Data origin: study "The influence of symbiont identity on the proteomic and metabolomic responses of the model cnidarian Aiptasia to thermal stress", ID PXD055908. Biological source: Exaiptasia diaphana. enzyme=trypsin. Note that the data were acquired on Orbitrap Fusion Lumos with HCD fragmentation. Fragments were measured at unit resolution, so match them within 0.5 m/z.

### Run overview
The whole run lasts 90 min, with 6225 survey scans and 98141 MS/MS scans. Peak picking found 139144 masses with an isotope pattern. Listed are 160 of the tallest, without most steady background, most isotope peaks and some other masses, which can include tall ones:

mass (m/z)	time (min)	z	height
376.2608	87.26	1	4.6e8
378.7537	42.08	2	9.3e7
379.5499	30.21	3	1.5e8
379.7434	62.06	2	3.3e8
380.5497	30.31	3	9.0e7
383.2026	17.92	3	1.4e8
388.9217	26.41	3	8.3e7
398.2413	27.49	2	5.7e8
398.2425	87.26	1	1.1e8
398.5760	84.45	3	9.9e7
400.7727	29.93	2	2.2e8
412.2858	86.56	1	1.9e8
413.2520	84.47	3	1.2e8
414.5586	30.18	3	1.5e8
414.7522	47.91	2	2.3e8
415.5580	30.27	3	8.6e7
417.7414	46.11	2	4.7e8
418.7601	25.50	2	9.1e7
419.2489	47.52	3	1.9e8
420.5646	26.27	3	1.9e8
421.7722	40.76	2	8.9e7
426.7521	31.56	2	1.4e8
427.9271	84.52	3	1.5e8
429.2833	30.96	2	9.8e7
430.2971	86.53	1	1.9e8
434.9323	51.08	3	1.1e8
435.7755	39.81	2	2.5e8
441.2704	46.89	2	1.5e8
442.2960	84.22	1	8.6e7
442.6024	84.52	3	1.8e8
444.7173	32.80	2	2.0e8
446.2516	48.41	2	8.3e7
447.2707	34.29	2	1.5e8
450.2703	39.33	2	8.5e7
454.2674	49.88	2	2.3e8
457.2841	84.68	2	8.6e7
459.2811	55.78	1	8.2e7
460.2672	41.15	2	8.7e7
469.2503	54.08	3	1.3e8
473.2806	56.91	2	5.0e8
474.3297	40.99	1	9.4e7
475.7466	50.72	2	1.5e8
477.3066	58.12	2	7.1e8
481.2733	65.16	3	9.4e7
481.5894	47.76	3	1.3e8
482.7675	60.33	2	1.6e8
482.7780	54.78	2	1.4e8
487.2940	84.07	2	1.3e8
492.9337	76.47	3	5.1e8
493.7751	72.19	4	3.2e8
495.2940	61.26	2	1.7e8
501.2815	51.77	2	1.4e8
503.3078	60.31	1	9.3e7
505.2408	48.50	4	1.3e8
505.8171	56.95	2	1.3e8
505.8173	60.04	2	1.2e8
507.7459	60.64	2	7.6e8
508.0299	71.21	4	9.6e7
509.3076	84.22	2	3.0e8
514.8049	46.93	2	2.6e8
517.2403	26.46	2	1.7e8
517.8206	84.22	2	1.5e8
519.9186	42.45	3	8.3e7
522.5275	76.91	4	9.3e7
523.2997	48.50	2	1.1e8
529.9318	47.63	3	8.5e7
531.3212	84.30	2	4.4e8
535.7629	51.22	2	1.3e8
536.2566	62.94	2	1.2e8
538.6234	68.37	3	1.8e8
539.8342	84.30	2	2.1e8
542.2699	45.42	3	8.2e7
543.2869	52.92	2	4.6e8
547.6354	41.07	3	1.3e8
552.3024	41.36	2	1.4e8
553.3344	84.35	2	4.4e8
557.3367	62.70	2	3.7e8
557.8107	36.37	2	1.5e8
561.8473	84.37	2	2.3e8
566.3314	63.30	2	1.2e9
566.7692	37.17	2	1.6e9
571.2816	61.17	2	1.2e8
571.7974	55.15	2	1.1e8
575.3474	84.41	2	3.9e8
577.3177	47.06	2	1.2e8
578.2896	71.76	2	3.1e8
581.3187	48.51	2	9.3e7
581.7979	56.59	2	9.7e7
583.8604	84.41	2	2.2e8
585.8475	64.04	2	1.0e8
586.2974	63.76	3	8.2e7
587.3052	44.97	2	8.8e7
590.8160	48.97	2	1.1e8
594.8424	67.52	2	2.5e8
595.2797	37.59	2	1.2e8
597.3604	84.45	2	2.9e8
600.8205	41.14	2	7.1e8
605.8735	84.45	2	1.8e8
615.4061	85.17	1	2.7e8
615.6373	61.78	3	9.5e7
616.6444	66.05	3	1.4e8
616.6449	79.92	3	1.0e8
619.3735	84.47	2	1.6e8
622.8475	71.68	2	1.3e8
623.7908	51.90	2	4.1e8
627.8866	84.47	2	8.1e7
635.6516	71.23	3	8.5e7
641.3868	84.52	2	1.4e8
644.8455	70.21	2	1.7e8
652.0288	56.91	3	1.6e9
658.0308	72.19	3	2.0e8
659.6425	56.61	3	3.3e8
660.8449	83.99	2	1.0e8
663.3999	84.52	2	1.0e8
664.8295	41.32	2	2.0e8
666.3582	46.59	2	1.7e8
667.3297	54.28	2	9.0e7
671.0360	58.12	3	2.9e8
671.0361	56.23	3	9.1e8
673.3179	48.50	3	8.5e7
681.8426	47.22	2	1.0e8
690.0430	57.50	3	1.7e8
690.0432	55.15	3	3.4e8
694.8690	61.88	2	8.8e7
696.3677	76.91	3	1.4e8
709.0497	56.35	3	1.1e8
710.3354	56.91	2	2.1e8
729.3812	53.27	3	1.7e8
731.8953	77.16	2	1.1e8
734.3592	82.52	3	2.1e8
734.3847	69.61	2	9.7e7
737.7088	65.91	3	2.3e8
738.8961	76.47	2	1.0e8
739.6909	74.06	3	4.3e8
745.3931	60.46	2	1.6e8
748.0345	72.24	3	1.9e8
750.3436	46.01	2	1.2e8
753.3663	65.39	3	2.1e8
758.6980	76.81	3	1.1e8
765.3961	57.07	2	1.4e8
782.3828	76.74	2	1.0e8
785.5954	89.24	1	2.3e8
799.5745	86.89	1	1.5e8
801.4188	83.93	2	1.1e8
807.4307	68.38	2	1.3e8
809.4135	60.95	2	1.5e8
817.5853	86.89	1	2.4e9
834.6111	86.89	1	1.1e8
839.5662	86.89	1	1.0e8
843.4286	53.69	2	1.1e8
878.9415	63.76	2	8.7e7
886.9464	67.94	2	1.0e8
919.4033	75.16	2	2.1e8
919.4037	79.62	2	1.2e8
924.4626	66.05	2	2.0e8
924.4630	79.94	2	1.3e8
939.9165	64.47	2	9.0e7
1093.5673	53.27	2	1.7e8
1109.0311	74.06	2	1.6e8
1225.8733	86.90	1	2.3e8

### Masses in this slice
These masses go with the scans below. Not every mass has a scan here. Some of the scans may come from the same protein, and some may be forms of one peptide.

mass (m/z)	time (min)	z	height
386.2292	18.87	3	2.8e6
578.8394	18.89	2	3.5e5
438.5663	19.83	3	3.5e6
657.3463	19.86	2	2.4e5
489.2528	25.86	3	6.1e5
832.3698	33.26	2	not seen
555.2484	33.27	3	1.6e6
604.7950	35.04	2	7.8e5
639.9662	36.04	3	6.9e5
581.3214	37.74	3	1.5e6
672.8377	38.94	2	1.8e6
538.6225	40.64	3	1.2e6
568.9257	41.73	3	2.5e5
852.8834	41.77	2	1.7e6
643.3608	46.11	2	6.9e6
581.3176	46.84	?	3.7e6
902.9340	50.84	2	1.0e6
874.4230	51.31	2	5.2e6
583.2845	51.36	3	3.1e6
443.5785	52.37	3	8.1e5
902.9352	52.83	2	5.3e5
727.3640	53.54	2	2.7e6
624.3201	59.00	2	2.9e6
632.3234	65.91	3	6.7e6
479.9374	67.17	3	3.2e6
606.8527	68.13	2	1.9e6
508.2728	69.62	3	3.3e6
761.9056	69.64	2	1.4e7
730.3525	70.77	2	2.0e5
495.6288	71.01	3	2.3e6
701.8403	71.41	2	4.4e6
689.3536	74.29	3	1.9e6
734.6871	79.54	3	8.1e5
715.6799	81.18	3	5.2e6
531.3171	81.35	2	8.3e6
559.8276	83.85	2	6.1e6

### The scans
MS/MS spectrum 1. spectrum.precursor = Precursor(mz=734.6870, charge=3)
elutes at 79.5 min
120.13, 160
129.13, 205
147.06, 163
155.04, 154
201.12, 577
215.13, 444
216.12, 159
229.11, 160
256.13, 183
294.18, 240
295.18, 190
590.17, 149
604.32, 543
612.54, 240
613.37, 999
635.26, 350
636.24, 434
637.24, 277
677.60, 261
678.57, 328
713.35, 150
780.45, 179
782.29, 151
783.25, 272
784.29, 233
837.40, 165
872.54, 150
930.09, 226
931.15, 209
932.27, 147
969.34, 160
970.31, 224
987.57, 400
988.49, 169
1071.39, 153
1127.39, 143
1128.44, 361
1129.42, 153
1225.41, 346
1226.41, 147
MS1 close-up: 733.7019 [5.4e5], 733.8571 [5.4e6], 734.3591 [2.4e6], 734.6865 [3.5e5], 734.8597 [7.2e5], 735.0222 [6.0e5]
Top candidate: none found

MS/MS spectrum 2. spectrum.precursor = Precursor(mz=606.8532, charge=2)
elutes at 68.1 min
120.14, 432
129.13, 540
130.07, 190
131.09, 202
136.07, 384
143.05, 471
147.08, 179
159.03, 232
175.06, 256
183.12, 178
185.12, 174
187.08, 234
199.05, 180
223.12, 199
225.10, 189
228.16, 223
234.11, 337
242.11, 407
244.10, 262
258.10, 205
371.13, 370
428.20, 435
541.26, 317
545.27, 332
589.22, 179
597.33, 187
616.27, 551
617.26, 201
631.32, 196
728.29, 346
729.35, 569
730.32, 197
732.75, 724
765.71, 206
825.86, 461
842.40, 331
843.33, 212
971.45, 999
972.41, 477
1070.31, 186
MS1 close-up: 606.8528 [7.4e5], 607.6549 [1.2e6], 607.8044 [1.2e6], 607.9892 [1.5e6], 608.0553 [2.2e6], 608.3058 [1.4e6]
Top candidate: IQELLAALE(cam)R
Confidence: 0.70
Explained peaks: y1 175.06, b2-17 225.10, b2 242.11, b3 371.13, y4 545.27, b5 597.33, y5 616.27, y5 M+1 617.26, y6 729.35, y6 M+1 730.32, y7 842.40, y7 M+1 843.33, y8 971.45, y8 M+1 972.41

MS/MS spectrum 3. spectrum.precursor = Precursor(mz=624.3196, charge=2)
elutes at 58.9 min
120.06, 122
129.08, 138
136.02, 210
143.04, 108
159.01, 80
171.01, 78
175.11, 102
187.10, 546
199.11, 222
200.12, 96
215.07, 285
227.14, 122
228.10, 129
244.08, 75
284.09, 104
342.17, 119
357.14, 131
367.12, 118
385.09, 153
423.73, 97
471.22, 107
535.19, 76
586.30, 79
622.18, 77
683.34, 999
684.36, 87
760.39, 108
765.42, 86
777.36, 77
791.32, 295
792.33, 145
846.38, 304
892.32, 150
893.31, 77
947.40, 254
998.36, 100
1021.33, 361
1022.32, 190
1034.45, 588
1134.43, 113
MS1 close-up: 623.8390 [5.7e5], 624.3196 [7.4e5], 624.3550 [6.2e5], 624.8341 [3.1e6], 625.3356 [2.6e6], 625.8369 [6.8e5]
Top candidate: ILEDEIC(cam)SLR
Confidence: 0.99
Explained peaks: y1 175.11, a2 199.11, b2 227.14, y3-18 357.14, b4 471.22, y4 535.19, y6 777.36, y7 892.32, y7 M+1 893.31, y8 1021.33, y8 M+1 1022.32, y9 1134.43

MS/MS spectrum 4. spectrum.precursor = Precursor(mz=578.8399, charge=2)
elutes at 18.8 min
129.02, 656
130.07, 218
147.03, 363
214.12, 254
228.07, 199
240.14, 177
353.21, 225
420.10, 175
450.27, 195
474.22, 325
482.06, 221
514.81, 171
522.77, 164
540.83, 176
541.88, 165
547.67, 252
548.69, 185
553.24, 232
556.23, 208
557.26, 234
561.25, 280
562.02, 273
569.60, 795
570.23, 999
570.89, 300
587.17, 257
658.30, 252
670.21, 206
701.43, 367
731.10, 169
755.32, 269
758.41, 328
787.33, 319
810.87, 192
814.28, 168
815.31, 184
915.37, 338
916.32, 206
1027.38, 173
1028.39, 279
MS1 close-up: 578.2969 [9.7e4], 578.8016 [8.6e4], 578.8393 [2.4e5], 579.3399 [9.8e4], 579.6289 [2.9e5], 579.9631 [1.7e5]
Top candidate: QLQEAIAQKK
Confidence: 0.99
Explained peaks: y1-18 129.02, y1 147.03, a2 214.12, b3-17 353.21, y4 474.22, b4-17 482.06, y9^2 514.81, b5-17 553.24, precursor-18^2 569.60, y5 587.17, y6 658.30, y7 787.33, y8 915.37, y8 M+1 916.32, y9 1028.39

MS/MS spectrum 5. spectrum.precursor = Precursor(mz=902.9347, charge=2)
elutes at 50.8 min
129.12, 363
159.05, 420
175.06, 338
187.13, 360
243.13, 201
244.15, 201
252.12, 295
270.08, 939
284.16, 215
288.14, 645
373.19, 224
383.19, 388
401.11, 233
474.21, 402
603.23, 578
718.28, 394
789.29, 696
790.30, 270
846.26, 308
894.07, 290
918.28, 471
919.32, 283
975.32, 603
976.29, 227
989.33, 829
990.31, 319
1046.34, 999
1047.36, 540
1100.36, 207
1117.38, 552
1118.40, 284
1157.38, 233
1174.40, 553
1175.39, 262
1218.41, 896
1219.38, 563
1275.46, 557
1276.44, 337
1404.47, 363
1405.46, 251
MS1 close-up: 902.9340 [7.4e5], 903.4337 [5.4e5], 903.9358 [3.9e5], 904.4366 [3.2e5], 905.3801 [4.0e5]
Top candidate: VSTLETQAE(cam)ADEGEIR
Confidence: 0.35
Other candidates: VSTLE(cam)TQAEADEGEIR, probability 0.35
Explained peaks, assuming the first: a2 159.05, y1 175.06, b2 187.13, b3-18 or y2-18 270.08, y2 288.14, a4 373.19, b4-18 383.19, b4 401.11, y4 474.21, y5 603.23, y6 718.28, y7 789.29, y7 M+1 790.30, precursor-18^2 894.07, y8 975.32, y8 M+1 976.29, y9 1046.34, y9 M+1 1047.36, y10-17 1157.38, y10 1174.40, y10 M+1 1175.39, y11 1275.46, y11 M+1 1276.44, y12 1404.47, y12 M+1 1405.46

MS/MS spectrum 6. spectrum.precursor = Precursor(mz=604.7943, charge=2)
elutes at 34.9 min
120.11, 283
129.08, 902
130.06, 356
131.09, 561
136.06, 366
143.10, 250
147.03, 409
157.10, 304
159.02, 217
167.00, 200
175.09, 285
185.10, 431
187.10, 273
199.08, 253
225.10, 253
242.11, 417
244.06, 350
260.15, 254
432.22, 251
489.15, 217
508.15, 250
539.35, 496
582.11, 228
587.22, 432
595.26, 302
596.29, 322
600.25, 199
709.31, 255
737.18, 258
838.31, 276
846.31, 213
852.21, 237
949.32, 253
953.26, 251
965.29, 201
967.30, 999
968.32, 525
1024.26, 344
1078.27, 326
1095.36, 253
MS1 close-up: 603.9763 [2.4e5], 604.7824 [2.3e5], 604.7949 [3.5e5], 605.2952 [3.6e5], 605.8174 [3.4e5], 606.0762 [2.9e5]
Top candidate: LQEENYD(cam)LK
Confidence: 0.90
Explained peaks: y1-18 129.08, imm. Y 136.06, y1 147.03, b2-17 225.10, b2 242.11, y2 260.15, y3 432.22, y4 595.26, y5 709.31, y6 838.31, b7 949.32, y7 967.30, y7 M+1 968.32, y8 1095.36

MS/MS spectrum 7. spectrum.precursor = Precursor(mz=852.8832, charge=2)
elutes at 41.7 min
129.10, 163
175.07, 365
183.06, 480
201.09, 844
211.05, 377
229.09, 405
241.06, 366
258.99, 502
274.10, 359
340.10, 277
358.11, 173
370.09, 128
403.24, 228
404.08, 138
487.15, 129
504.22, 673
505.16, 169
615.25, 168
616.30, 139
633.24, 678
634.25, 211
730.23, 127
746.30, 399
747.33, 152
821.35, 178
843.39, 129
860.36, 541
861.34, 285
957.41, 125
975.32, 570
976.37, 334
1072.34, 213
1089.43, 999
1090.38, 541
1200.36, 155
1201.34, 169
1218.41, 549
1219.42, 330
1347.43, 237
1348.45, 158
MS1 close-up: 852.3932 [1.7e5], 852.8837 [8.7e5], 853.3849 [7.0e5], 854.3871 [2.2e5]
Top candidate: EVEEENDNLETEVR
Confidence: 0.99
Explained peaks: y1 175.07, a2 201.09, b2-18 211.05, b2 229.09, y2 274.10, b3-18 340.10, b3 358.11, y3 403.24, b4 487.15, y4 504.22, y4 M+1 505.16, y5-18 615.25, y5 633.24, y5 M+1 634.25, b6 730.23, y6 746.30, y6 M+1 747.33, y7 860.36, y7 M+1 861.34, y8-18 957.41, y8 975.32, y8 M+1 976.37, b9 1072.34, y9 1089.43, y9 M+1 1090.38, b10 1201.34, y10 1218.41, y10 M+1 1219.42, y11 1347.43, y11 M+1 1348.45

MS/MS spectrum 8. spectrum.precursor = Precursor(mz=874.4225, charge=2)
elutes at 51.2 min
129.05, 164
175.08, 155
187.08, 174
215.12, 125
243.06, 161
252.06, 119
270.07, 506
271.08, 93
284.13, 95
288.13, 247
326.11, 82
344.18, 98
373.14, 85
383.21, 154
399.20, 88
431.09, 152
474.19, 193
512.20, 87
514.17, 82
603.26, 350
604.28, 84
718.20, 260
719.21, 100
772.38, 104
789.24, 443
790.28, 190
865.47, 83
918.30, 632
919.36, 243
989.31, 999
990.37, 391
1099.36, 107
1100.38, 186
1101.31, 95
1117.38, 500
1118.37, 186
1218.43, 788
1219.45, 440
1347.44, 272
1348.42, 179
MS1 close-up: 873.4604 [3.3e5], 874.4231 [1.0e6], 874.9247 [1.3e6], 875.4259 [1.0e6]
Top candidate: VSTLETQAEADEGEIR
Confidence: 0.98
Explained peaks: y1 175.08, b2 187.08, b3-18 or y2-18 270.07, y2 or b3 288.13, a4 373.14, b4-18 383.21, y3-18 399.20, y4 474.19, b5-18 512.20, y5 603.26, y5 M+1 604.28, y6 718.20, y6 M+1 719.21, y14-18^2 or y7-17 772.38, y7 789.24, y7 M+1 790.28, precursor-18^2 865.47, y8 918.30, y8 M+1 919.36, y9 989.31, y9 M+1 990.37, y10-18 1099.36, y10-17 1100.38, y10-17 M+1 1101.31, y10 1117.38, y10 M+1 1118.37, y11 1218.43, y11 M+1 1219.45, y12 1347.44, y12 M+1 1348.42

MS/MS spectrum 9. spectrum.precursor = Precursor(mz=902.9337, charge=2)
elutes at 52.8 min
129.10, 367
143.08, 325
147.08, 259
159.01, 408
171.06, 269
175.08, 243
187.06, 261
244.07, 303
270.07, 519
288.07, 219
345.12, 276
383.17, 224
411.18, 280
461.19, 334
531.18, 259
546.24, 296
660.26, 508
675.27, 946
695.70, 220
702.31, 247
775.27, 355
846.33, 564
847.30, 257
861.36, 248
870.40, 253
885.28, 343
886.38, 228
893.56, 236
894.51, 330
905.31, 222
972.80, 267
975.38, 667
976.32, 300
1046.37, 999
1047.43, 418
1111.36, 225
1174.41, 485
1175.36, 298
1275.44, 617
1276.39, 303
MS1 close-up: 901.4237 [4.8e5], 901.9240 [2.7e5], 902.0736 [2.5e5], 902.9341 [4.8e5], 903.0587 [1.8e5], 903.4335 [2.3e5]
Top candidate: not identified

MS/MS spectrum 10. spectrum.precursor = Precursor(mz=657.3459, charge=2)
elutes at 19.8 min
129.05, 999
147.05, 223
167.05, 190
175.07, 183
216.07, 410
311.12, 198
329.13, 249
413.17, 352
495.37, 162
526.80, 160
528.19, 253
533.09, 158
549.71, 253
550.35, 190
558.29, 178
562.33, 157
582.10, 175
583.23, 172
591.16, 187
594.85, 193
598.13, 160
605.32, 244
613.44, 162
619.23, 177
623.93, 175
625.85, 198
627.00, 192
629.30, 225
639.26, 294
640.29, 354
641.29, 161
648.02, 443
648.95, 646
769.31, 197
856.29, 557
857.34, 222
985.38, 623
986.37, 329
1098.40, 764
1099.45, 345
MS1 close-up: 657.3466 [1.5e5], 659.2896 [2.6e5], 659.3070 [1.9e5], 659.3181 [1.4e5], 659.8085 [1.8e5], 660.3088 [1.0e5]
Top candidate: SKLESQLDHTR
Confidence: 0.99
Explained peaks: y1 175.07, b2 216.07, b3-18 311.12, b3 329.13, y3 413.17, y4 528.19, y9^2 549.71, y5 641.29, precursor-18^2 648.02, y6 769.31, y7 856.29, y7 M+1 857.34, y8 985.38, y8 M+1 986.37, y9 1098.40, y9 M+1 1099.45

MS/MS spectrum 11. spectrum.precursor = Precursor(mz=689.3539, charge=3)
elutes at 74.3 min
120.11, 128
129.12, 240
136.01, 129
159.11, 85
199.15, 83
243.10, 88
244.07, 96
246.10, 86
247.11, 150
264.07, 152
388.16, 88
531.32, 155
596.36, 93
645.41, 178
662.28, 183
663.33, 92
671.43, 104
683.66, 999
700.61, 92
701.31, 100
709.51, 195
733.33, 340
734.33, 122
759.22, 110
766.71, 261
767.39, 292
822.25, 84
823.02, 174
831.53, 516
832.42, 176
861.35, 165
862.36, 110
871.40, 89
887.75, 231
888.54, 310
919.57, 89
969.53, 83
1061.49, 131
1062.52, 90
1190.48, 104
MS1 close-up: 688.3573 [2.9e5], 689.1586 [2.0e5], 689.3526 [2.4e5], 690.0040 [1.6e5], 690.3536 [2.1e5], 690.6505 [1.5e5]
Top candidate: QYLEDQVESLKASLEASR
Confidence: 0.99
Explained peaks: imm. Y 136.01, y2-18 244.07, a2 264.07, b3-17 388.16, y10^2 531.32, y12^2 645.41, y6 662.28, y6 M+1 663.33, precursor-18^3 683.66, y13^2 709.51, y7 733.33, y7 M+1 734.33, b6-18 759.22, y14^2 767.39, y15^2 831.53, y8 861.35, y8 M+1 862.36, y16^2 887.75, y17^2 969.53, y10 1061.49, y10 M+1 1062.52, y11 1190.48

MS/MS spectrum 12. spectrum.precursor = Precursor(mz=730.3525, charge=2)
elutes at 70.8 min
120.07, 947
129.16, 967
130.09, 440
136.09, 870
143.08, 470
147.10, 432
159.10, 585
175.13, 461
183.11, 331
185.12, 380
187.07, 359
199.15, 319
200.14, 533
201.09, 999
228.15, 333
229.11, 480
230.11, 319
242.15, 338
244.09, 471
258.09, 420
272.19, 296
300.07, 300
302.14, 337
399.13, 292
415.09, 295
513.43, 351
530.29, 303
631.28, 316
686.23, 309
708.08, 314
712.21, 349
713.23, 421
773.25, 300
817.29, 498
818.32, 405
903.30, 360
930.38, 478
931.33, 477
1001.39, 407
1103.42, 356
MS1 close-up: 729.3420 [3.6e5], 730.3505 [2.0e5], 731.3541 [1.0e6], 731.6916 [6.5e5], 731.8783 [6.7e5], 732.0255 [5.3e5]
Top candidate: DLDDALE(cam)DLQQK
Confidence: 0.70
Explained peaks: y1 147.10, a2 201.09, b2 229.11, y5 631.28, y6 817.29, y7 930.38, y8 1001.39

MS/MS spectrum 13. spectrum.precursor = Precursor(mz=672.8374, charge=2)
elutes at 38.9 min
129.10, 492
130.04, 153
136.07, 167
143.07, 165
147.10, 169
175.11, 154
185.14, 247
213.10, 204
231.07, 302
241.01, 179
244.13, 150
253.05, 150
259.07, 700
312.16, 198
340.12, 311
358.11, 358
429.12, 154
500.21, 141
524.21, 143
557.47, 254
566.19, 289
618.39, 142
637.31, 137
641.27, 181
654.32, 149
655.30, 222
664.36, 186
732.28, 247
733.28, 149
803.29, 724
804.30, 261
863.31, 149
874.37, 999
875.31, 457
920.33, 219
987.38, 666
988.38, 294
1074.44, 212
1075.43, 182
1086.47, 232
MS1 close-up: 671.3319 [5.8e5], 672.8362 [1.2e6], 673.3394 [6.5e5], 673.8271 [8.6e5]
Top candidate: EEVLAANNEIDK
Confidence: 0.99
Explained peaks: y1-18 129.10, y1 147.10, a2 231.07, b2-18 241.01, b2 259.07, b3-18 340.12, b3 358.11, b5-18 524.21, y5 618.39, y6 732.28, y6 M+1 733.28, y7 803.29, y7 M+1 804.30, y8 874.37, y8 M+1 875.31, y9 987.38, y9 M+1 988.38, y10 1086.47

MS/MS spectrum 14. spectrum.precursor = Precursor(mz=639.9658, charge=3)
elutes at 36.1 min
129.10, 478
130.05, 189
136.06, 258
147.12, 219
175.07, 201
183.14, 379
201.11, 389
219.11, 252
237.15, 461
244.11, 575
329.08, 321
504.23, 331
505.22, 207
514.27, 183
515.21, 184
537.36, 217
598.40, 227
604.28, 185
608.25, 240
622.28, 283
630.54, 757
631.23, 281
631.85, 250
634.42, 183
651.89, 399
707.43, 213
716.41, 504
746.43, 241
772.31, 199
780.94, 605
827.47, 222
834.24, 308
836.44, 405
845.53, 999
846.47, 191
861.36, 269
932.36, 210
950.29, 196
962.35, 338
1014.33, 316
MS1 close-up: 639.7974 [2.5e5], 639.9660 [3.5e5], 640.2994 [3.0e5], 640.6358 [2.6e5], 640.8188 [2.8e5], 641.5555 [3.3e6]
Top candidate: EVEEENDNLE(cam)TEVRR
Confidence: 0.15
Other candidates: EVEEENDNLETE(cam)VRR, probability 0.10; EVEEEND(cam)NLETEVRR, probability 0.10
Explained peaks, assuming the first: y1 175.07, a2 201.11, y10^2 651.89, y11-18^2 707.43, y11^2 716.41, y12^2 780.94, y13^2 845.53

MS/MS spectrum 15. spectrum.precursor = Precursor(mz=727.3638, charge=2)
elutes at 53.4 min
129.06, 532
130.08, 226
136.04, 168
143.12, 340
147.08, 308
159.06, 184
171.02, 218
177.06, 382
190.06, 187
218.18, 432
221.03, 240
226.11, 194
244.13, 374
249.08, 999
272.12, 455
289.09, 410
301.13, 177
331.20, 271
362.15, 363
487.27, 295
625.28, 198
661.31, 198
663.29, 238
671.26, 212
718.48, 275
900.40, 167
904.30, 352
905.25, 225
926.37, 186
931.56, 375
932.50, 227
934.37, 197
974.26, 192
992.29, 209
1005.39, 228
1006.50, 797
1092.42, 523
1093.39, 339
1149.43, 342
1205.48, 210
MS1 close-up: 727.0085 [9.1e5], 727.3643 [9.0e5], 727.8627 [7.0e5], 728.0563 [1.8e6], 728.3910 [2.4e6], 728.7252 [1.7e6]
Top candidate: (pyro)-QHLSDDETTILAK
Confidence: 0.99
Explained peaks: y1-18 129.06, y1 147.08, y2 218.18, a2 221.03, b2 249.08, y3 331.20, b3 362.15, b6-18 661.31, precursor-18^2 718.48, b9-18 992.29, y9 1005.39, y10 1092.42, y10 M+1 1093.39, y11 1205.48

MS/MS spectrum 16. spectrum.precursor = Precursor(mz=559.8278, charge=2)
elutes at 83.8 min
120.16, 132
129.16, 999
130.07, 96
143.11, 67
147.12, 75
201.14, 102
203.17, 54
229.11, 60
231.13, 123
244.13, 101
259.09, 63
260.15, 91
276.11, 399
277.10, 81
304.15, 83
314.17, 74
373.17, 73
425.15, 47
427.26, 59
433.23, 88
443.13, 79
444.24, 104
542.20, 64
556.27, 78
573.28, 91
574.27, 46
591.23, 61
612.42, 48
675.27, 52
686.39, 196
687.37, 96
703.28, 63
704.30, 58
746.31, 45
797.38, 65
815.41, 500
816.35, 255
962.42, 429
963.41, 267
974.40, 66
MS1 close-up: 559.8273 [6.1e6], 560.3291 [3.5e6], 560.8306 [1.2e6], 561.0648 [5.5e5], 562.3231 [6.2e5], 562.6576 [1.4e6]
Top candidate: (cam)-VFELEALLK
Confidence: 0.80
Explained peaks: imm. F 120.16, a1 or y1-18 129.16, y1 147.12, y2 260.15, a2 276.11, b2 304.15, y3 373.17, y4-17 427.26, b3 433.23, y4 444.24, y5-17 556.27, y5 573.28, y5 M+1 574.27, b5 675.27, y6 686.39, y6 M+1 687.37, b6 746.31, y7-18 797.38, y7 815.41, y7 M+1 816.35, y8 962.42, y8 M+1 963.41

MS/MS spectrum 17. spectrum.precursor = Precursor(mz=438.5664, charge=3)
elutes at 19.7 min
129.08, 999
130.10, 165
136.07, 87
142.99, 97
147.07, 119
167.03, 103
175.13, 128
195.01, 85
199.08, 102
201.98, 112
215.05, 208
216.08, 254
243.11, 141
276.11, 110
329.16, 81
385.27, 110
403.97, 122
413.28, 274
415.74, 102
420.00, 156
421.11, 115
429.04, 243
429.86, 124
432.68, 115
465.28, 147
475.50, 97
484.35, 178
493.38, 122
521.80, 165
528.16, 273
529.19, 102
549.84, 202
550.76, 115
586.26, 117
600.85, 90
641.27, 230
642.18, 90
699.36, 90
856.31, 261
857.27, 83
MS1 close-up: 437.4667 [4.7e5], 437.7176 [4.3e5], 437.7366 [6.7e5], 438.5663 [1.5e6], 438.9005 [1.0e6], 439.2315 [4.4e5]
The same neutral mass as scan 10, in a different charge state and at about the same time. Shared peaks include that scan's b2, b3, y1, y3, y4, y5, y7 and y9^2.
Top candidate: SKLESQLDHTR
Confidence: 0.99
Explained peaks: y1 175.13, b2-17 199.08, b2 216.08, y2 276.11, b3 329.16, y3 413.28, precursor-18^3 432.68, y8-18^2 484.35, y8^2 493.38, y4 528.16, y4 M+1 529.19, y9^2 549.84, y5 641.27, y5 M+1 642.18, y7 856.31, y7 M+1 857.27

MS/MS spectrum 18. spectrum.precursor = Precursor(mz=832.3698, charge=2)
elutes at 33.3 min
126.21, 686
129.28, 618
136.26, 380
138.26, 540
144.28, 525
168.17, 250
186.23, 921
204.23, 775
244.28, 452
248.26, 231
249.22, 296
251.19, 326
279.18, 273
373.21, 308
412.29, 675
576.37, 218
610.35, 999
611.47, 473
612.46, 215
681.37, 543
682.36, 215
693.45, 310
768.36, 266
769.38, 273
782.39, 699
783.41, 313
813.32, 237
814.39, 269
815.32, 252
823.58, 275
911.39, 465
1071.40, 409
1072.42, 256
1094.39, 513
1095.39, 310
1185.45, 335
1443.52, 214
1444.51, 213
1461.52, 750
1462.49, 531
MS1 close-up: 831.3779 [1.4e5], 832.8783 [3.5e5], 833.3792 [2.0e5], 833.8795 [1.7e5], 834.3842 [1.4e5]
Top candidate: DYYKNEC(cam)DSLQTK
Confidence: 0.99
Explained peaks: imm. Y 136.26, y2 248.26, a2 251.19, b2 279.18, y5 576.37, y11^2 693.45, b6 813.32, precursor-18^2 823.58, y9 1094.39, y9 M+1 1095.39

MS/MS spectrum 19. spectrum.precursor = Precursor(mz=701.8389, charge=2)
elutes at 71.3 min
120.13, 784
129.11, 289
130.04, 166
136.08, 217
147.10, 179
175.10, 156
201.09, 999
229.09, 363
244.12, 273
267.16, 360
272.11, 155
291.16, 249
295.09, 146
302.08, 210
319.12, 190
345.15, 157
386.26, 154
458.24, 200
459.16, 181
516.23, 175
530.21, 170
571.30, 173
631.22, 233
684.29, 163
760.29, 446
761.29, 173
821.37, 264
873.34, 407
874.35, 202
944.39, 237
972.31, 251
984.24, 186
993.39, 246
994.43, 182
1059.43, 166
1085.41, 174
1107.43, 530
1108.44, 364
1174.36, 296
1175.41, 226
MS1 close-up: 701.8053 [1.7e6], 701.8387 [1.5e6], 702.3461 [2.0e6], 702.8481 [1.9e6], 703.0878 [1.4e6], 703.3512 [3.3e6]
Top candidate: DLDDALEDLQQK
Confidence: 0.99
Explained peaks: y1 147.10, a2 201.09, b2 229.09, y4 516.23, b5 or y9^2 530.21, y5 631.22, y6 760.29, y6 M+1 761.29, y7 873.34, y7 M+1 874.35, y8 944.39, a9 972.31, y9 1059.43, y10 1174.36, y10 M+1 1175.41

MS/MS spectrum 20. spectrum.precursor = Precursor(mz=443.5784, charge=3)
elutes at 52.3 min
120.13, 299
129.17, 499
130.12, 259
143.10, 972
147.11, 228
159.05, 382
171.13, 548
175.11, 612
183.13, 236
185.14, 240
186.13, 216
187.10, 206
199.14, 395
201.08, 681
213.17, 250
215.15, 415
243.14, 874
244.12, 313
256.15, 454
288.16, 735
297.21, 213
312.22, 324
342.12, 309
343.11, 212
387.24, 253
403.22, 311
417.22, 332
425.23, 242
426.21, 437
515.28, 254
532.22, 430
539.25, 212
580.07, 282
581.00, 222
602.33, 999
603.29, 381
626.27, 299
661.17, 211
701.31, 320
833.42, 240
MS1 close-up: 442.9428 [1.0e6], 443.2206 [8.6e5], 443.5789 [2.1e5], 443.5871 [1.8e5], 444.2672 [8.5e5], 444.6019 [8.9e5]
Top candidate: (cam)-LRVLEDELER
Confidence: 0.70
Other candidates: LRVLEDE(cam)LER, probability 0.05
Explained peaks, assuming the first: a1 143.10, b1 171.13, y1 175.11, y3 417.22, b3 426.21, b4 539.25, y9^2 580.07, y5 661.17

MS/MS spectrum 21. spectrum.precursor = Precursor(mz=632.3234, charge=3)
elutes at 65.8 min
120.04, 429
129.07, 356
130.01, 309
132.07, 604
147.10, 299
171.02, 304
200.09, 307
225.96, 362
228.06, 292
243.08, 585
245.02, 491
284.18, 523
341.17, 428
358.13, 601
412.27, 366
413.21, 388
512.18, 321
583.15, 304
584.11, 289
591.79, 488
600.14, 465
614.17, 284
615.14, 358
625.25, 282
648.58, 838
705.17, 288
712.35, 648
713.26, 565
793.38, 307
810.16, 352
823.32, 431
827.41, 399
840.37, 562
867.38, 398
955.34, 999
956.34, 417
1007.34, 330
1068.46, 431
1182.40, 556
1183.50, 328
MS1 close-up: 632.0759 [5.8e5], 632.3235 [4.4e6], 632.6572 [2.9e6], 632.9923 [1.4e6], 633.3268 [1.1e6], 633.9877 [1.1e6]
Top candidate: NQDELLNLDQSLVEHK
Confidence: 0.99
Explained peaks: y1-18 129.07, y1 147.10, b2 243.08, y2 284.18, b3 358.13, y3 413.21, y4 512.18, y10^2 591.79, b5 600.14, y5 625.25, y11^2 648.58, y12^2 705.17, y6 712.35, b7 or y14^2 827.41, y7 840.37, y8 955.34, y8 M+1 956.34, y9 1068.46, y10 1182.40

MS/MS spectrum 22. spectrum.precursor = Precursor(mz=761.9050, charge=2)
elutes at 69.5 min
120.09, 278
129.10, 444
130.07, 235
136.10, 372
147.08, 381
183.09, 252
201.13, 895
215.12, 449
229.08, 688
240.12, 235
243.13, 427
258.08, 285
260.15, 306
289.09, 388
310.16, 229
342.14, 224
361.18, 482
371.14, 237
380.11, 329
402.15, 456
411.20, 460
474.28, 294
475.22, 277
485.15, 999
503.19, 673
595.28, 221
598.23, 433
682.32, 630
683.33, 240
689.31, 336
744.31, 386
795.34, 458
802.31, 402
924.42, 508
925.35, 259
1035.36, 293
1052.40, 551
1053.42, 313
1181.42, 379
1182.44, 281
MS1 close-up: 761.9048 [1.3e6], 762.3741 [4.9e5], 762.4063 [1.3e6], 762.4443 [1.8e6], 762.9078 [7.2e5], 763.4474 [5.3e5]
Top candidate: EVLEQEISAITYK
Confidence: 0.99
Explained peaks: y1-18 129.10, imm. Y 136.10, y1 147.08, a2 201.13, b2 229.08, y2 310.16, b3 342.14, y3 411.20, y5 595.28, y6 682.32, y6 M+1 683.33, y7 795.34, y8 924.42, y8 M+1 925.35, y9 1052.40, y9 M+1 1053.42, y10 1181.42, y10 M+1 1182.44

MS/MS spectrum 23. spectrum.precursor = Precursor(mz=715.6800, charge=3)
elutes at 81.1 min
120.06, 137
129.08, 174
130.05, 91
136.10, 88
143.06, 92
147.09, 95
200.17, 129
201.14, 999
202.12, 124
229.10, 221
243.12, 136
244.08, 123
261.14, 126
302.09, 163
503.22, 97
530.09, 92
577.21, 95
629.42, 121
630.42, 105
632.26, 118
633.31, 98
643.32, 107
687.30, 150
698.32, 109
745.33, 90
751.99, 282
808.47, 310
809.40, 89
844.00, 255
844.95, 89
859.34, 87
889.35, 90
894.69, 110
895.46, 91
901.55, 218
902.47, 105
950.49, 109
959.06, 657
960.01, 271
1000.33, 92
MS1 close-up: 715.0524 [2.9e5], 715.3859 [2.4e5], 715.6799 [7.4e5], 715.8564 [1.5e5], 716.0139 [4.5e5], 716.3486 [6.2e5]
Top candidate: DLDDALEDLQQKEEELNK
Confidence: 0.99
Explained peaks: y1-18 129.08, y1 147.09, a2 201.14, b2 229.10, y2-18 243.12, y2 261.14, y4 503.22, b5 530.09, y5 632.26, b6 643.32, y11^2 687.30, y12^2 751.99, y13^2 808.47, y14^2 844.00, a8 859.34, y7 889.35, y15^2 901.55, y16^2 959.06, b9 or b17^2 1000.33

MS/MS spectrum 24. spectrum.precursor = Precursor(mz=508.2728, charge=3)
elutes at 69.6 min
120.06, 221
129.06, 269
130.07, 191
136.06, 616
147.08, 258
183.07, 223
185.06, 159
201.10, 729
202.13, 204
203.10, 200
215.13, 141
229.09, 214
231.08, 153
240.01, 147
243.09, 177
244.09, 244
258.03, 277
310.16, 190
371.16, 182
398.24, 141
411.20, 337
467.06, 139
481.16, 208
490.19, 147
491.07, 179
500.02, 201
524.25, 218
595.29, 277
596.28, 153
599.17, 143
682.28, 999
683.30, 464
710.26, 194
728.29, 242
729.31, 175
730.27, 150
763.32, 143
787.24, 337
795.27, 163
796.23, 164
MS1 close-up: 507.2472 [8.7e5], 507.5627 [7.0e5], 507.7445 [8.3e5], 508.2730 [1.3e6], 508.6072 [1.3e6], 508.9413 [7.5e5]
The same neutral mass as scan 22, at another charge and at about the same time. The peaks in common include scan 22's b2, y1, y2, y3, y5 and y6.
Top candidate: EVLEQEISAITYK
Confidence: 0.99
Explained peaks: y1-18 129.06, imm. Y 136.06, y1 147.08, a2 201.10, b2 229.09, y2 310.16, y7^2 398.24, y3 411.20, y4 524.25, y5 595.29, b5 599.17, y6 682.28, y6 M+1 683.30, b6-18 710.26, b6 728.29

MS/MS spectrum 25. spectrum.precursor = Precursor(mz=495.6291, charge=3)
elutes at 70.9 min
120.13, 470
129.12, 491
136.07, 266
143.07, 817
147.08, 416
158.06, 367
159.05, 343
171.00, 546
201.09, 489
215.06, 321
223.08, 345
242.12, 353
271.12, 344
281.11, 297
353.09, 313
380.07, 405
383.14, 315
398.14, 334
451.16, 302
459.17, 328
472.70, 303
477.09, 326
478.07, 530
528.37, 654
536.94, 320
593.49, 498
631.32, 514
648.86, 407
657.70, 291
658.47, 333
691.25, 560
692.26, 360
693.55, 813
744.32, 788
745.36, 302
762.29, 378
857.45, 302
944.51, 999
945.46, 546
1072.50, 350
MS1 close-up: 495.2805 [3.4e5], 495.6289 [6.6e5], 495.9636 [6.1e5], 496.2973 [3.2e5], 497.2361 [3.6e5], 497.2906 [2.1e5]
Top candidate: VAELQSLID(cam)ALKK
Confidence: 0.70
Explained peaks: a2 143.07, y1 147.08, b2 171.00, y4 459.17, y8^2 472.70, y9^2 536.94, y10^2 593.49, y5 631.32, y11^2 657.70, y12^2 693.55, y6 744.32, y6 M+1 745.36, y7 857.45, y8 944.51, y8 M+1 945.46, y9 1072.50

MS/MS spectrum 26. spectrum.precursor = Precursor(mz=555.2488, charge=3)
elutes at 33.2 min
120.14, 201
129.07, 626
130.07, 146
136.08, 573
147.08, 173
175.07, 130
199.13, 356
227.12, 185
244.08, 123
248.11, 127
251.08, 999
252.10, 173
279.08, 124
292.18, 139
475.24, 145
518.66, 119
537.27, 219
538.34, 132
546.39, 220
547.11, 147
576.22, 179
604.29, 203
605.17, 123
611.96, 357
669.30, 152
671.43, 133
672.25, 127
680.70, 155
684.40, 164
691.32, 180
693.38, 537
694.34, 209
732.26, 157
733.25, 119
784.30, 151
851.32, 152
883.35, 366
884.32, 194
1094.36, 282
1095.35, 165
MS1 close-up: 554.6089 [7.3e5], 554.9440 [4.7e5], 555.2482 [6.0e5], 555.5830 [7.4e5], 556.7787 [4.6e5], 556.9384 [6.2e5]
Same neutral mass as scan 18, in a different charge state and at about the same time. Recurring here: that scan's b2, y2, y5, y9 and y11^2.
Top candidate: DYYKNEC(cam)DSLQTK
Confidence: 0.99
Explained peaks: y1-18 129.07, imm. Y 136.08, y1 147.08, y2 248.11, a2 251.08, b2 279.08, y5 576.22, y10^2 611.96, y11-18^2 or b5 684.40, y6 691.32, y11^2 693.38, y7 851.32, y9 1094.36, y9 M+1 1095.35

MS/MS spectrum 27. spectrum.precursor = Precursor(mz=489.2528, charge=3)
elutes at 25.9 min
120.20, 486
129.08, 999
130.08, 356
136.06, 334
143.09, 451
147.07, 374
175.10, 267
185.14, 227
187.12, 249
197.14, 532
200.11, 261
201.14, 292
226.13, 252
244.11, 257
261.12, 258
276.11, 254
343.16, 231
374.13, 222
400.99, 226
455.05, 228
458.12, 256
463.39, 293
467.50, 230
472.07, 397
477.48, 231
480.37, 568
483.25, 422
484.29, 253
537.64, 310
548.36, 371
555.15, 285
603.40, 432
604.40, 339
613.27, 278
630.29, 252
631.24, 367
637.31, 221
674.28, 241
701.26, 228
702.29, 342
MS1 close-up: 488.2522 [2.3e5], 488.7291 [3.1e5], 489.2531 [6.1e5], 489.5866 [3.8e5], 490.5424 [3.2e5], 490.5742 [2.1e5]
Top candidate: QLEAVNHANDINK
Confidence: 0.99
Explained peaks: y1-18 129.08, y1 147.07, y2-17 244.11, y2 261.12, a3 343.16, y3 374.13, y8^2 463.39, precursor-18^3 483.25, y10^2 548.36, y5 or b11^2 603.40, y11^2 613.27, b6-18 637.31, y6 674.28

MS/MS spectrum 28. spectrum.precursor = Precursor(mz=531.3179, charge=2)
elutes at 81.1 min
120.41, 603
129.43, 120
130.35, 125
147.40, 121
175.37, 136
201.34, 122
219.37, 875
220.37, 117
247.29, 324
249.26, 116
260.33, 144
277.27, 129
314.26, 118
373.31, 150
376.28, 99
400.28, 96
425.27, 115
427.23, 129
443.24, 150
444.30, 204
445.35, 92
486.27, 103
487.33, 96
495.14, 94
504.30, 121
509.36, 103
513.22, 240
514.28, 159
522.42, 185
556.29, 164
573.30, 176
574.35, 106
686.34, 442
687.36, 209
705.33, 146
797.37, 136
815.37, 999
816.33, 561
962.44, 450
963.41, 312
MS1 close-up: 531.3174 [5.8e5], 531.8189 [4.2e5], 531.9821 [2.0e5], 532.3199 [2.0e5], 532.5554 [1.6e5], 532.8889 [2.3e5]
Top candidate: VFELEALLK
Confidence: 0.99
Explained peaks: a2 219.37, b2 247.29, y2 260.33, y3 373.31, b3 376.28, y4-17 427.23, y4 444.30, precursor-18^2 522.42, y5-17 556.29, y5 573.30, y6 686.34, y6 M+1 687.36, y7-18 797.37, y7 815.37, y7 M+1 816.33, y8 962.44, y8 M+1 963.41

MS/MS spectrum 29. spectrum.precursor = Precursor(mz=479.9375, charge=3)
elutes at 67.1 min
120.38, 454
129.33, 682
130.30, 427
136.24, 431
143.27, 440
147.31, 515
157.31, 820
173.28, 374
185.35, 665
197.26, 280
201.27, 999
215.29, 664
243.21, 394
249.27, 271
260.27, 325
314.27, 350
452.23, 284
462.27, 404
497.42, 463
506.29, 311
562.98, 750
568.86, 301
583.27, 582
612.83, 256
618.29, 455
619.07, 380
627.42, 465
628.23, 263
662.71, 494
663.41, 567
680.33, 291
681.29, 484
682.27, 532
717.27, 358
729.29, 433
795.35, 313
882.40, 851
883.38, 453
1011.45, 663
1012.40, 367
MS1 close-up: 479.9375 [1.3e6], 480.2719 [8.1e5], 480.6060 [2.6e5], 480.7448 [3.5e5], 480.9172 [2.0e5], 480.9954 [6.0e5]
Top candidate: IAELESLVH(cam)ELK
Confidence: 0.55
Other candidates: IAELESLVHE(cam)LK, probability 0.20
Explained peaks, assuming the first: y2 260.27, y8^2 506.29, y9^2 562.98, y4 583.27, y10^2 627.42, y11^2 662.71, y5 682.27, y6 795.35, y7 882.40, y7 M+1 883.38, y8 1011.45, y8 M+1 1012.40

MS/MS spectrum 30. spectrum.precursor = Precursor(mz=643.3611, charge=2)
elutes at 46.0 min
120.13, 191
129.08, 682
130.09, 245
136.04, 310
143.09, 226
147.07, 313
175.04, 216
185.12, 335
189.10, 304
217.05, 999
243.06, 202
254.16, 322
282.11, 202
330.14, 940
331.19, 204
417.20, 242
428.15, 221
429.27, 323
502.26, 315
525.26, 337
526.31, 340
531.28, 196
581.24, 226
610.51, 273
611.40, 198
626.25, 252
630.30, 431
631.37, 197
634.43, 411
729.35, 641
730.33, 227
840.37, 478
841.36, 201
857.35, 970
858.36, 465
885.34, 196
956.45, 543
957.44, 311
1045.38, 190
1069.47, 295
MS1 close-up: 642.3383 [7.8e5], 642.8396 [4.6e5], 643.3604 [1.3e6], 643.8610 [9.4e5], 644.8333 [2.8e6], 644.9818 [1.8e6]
Top candidate: SELVQVQNQLK
Confidence: 0.99
Explained peaks: y1-18 129.08, y1 147.07, a2 189.10, b2 217.05, b3 330.14, b4 or y7^2 429.27, y4 502.26, y5 630.30, y5 M+1 631.37, precursor-18^2 634.43, y6 729.35, y6 M+1 730.33, y7 857.35, y7 M+1 858.36, y8 956.45, y8 M+1 957.44, y9 1069.47

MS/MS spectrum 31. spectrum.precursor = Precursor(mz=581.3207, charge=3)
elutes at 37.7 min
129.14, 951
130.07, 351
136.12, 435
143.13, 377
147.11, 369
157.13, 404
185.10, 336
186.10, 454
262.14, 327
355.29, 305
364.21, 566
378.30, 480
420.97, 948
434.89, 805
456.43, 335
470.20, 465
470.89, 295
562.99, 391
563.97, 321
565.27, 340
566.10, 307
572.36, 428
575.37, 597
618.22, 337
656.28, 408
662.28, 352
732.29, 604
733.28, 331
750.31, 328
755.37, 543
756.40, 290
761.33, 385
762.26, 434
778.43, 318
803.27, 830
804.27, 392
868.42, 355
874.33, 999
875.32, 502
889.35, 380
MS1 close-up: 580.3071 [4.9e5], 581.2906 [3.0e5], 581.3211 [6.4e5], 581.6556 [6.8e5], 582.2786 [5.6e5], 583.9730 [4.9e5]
Against scan 13, this peptide measures about 397.28 Da heavier. The peaks in common include scan 13's y1, y5, y6, y7 and y8. Moved by the same mass: that scan's b2 to 656.28 (b5 here), b3 to 755.37 (b6 here).
Top candidate: KLREEVLAANNEIDK
Confidence: 0.99
Explained peaks: y1 147.11, y2 262.14, b6^2 378.30, b7^2 434.89, b8^2 470.20, b10^2 562.99, precursor-18^3 575.37, y5 618.22, b5 656.28, y6 732.29, y6 M+1 733.28, b6 755.37, b6 M+1 756.40, y7 803.27, y7 M+1 804.27, b7 868.42, y8 874.33, y8 M+1 875.32

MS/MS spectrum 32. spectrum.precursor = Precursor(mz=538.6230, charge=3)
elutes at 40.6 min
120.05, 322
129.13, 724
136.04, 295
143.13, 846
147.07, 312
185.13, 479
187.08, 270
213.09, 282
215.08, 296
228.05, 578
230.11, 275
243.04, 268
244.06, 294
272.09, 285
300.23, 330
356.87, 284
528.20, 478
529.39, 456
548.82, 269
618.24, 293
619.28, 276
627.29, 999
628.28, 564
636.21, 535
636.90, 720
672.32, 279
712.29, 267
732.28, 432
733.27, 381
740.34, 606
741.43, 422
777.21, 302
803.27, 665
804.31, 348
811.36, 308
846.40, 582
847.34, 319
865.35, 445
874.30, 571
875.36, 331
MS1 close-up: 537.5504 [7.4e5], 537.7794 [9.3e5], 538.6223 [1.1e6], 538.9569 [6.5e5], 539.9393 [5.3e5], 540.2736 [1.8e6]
Against scan 31, the neutral mass is about 128.09 Da lighter. Recurring here: scan 31's y1, y5, y6, y7 and y8. Moved by the same mass: scan 31's b5 to 528.20 (b4 here), b6 to 627.29 (b5 here), b7 to 740.34 (b6 here).
Top candidate: LREEVLAANNEIDK
Confidence: 0.99
Explained peaks: b2^2 136.04, y1 147.07, y2-18 244.06, b4 528.20, y5 618.24, b5 627.29, a6 712.29, y6 732.28, b6 740.34, y7 803.27, y7 M+1 804.31, b7 811.36, y8 874.30, y8 M+1 875.36

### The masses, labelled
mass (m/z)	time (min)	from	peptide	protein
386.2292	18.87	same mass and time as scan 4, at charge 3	QLQEAIAQKK	Uncharacterized protein (A0A913XCH2)
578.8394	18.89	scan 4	QLQEAIAQKK	Uncharacterized protein (A0A913XCH2)
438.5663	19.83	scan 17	SKLESQLDHTR	Uncharacterized protein (A0A913XCH2)
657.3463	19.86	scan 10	SKLESQLDHTR	Uncharacterized protein (A0A913XCH2)
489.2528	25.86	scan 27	QLEAVNHANDINK	Uncharacterized protein (A0A913XCH2)
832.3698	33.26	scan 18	DYYKNEC(cam)DSLQTK	Uncharacterized protein (A0A913XCH2)
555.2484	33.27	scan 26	DYYKNEC(cam)DSLQTK	Uncharacterized protein (A0A913XCH2)
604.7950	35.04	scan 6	LQEENYD(cam)LK	Uncharacterized protein (A0A913XCH2)
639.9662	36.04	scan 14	EVEEENDNLE(cam)TEVRR (only a guess)	Uncharacterized protein (A0A913XCH2), if the peptide is right
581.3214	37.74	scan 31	KLREEVLAANNEIDK	Uncharacterized protein (A0A913XCH2)
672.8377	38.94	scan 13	EEVLAANNEIDK	Uncharacterized protein (A0A913XCH2)
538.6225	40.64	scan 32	LREEVLAANNEIDK	Uncharacterized protein (A0A913XCH2)
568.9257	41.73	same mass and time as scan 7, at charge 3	EVEEENDNLETEVR	Uncharacterized protein (A0A913XCH2)
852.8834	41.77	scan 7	EVEEENDNLETEVR	Uncharacterized protein (A0A913XCH2)
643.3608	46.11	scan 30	SELVQVQNQLK	Uncharacterized protein (A0A913XCH2)
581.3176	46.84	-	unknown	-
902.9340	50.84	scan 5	VSTLETQAE(cam)ADEGEIR (only a guess)	Uncharacterized protein (A0A913XCH2), if the peptide is right
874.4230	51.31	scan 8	VSTLETQAEADEGEIR	Uncharacterized protein (A0A913XCH2)
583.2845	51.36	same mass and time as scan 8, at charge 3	VSTLETQAEADEGEIR	Uncharacterized protein (A0A913XCH2)
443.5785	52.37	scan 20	(cam)-LRVLEDELER (uncertain)	Uncharacterized protein (A0A913XCH2), if the peptide is right
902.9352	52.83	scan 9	unknown	-
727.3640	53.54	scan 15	(pyro)-QHLSDDETTILAK	Uncharacterized protein (A0A913XCH2)
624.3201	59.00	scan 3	ILEDEIC(cam)SLR	Uncharacterized protein (A0A913XCH2)
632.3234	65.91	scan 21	NQDELLNLDQSLVEHK	Uncharacterized protein (A0A913XCH2)
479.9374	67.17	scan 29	IAELESLVH(cam)ELK (uncertain)	Uncharacterized protein (A0A913XCH2), if the peptide is right
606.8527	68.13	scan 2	IQELLAALE(cam)R (uncertain)	Uncharacterized protein (A0A913XCH2), if the peptide is right
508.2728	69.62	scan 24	EVLEQEISAITYK	Uncharacterized protein (A0A913XCH2)
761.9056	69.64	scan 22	EVLEQEISAITYK	Uncharacterized protein (A0A913XCH2)
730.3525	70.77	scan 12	DLDDALE(cam)DLQQK (uncertain)	Uncharacterized protein (A0A913XCH2), if the peptide is right
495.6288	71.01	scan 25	VAELQSLID(cam)ALKK (uncertain)	Uncharacterized protein (A0A913XCH2), if the peptide is right
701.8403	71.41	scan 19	DLDDALEDLQQK	Uncharacterized protein (A0A913XCH2)
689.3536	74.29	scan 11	QYLEDQVESLKASLEASR	Uncharacterized protein (A0A913XCH2)
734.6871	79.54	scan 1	unknown	-
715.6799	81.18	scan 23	DLDDALEDLQQKEEELNK	Uncharacterized protein (A0A913XCH2)
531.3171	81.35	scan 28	VFELEALLK	Uncharacterized protein (A0A913XCH2)
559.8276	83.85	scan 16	(cam)-VFELEALLK (uncertain)	Uncharacterized protein (A0A913XCH2), if the peptide is right

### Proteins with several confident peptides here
- Scans 3, 4, 6, 7, 8, 10, 11, 13, 15, 17, 18, 19, 21, 22, 23, 24, 26, 27, 28, 30, 31 and 32: 19 peptides of Uncharacterized protein (A0A913XCH2). These scans cover residues 1076-1088, 1104-1116, 1122-1132, 1161-1170, 1172-1184, 1229-1237, 1313-1328, 1344-1359, 1384-1401, 1459-1482, 1575-1583, 1615-1625, 1690-1707, 1749-1763 and 1780-1792 of its 3012 residues. Scans 2, 5, 12, 14, 16, 20, 25 and 29 may belong here too.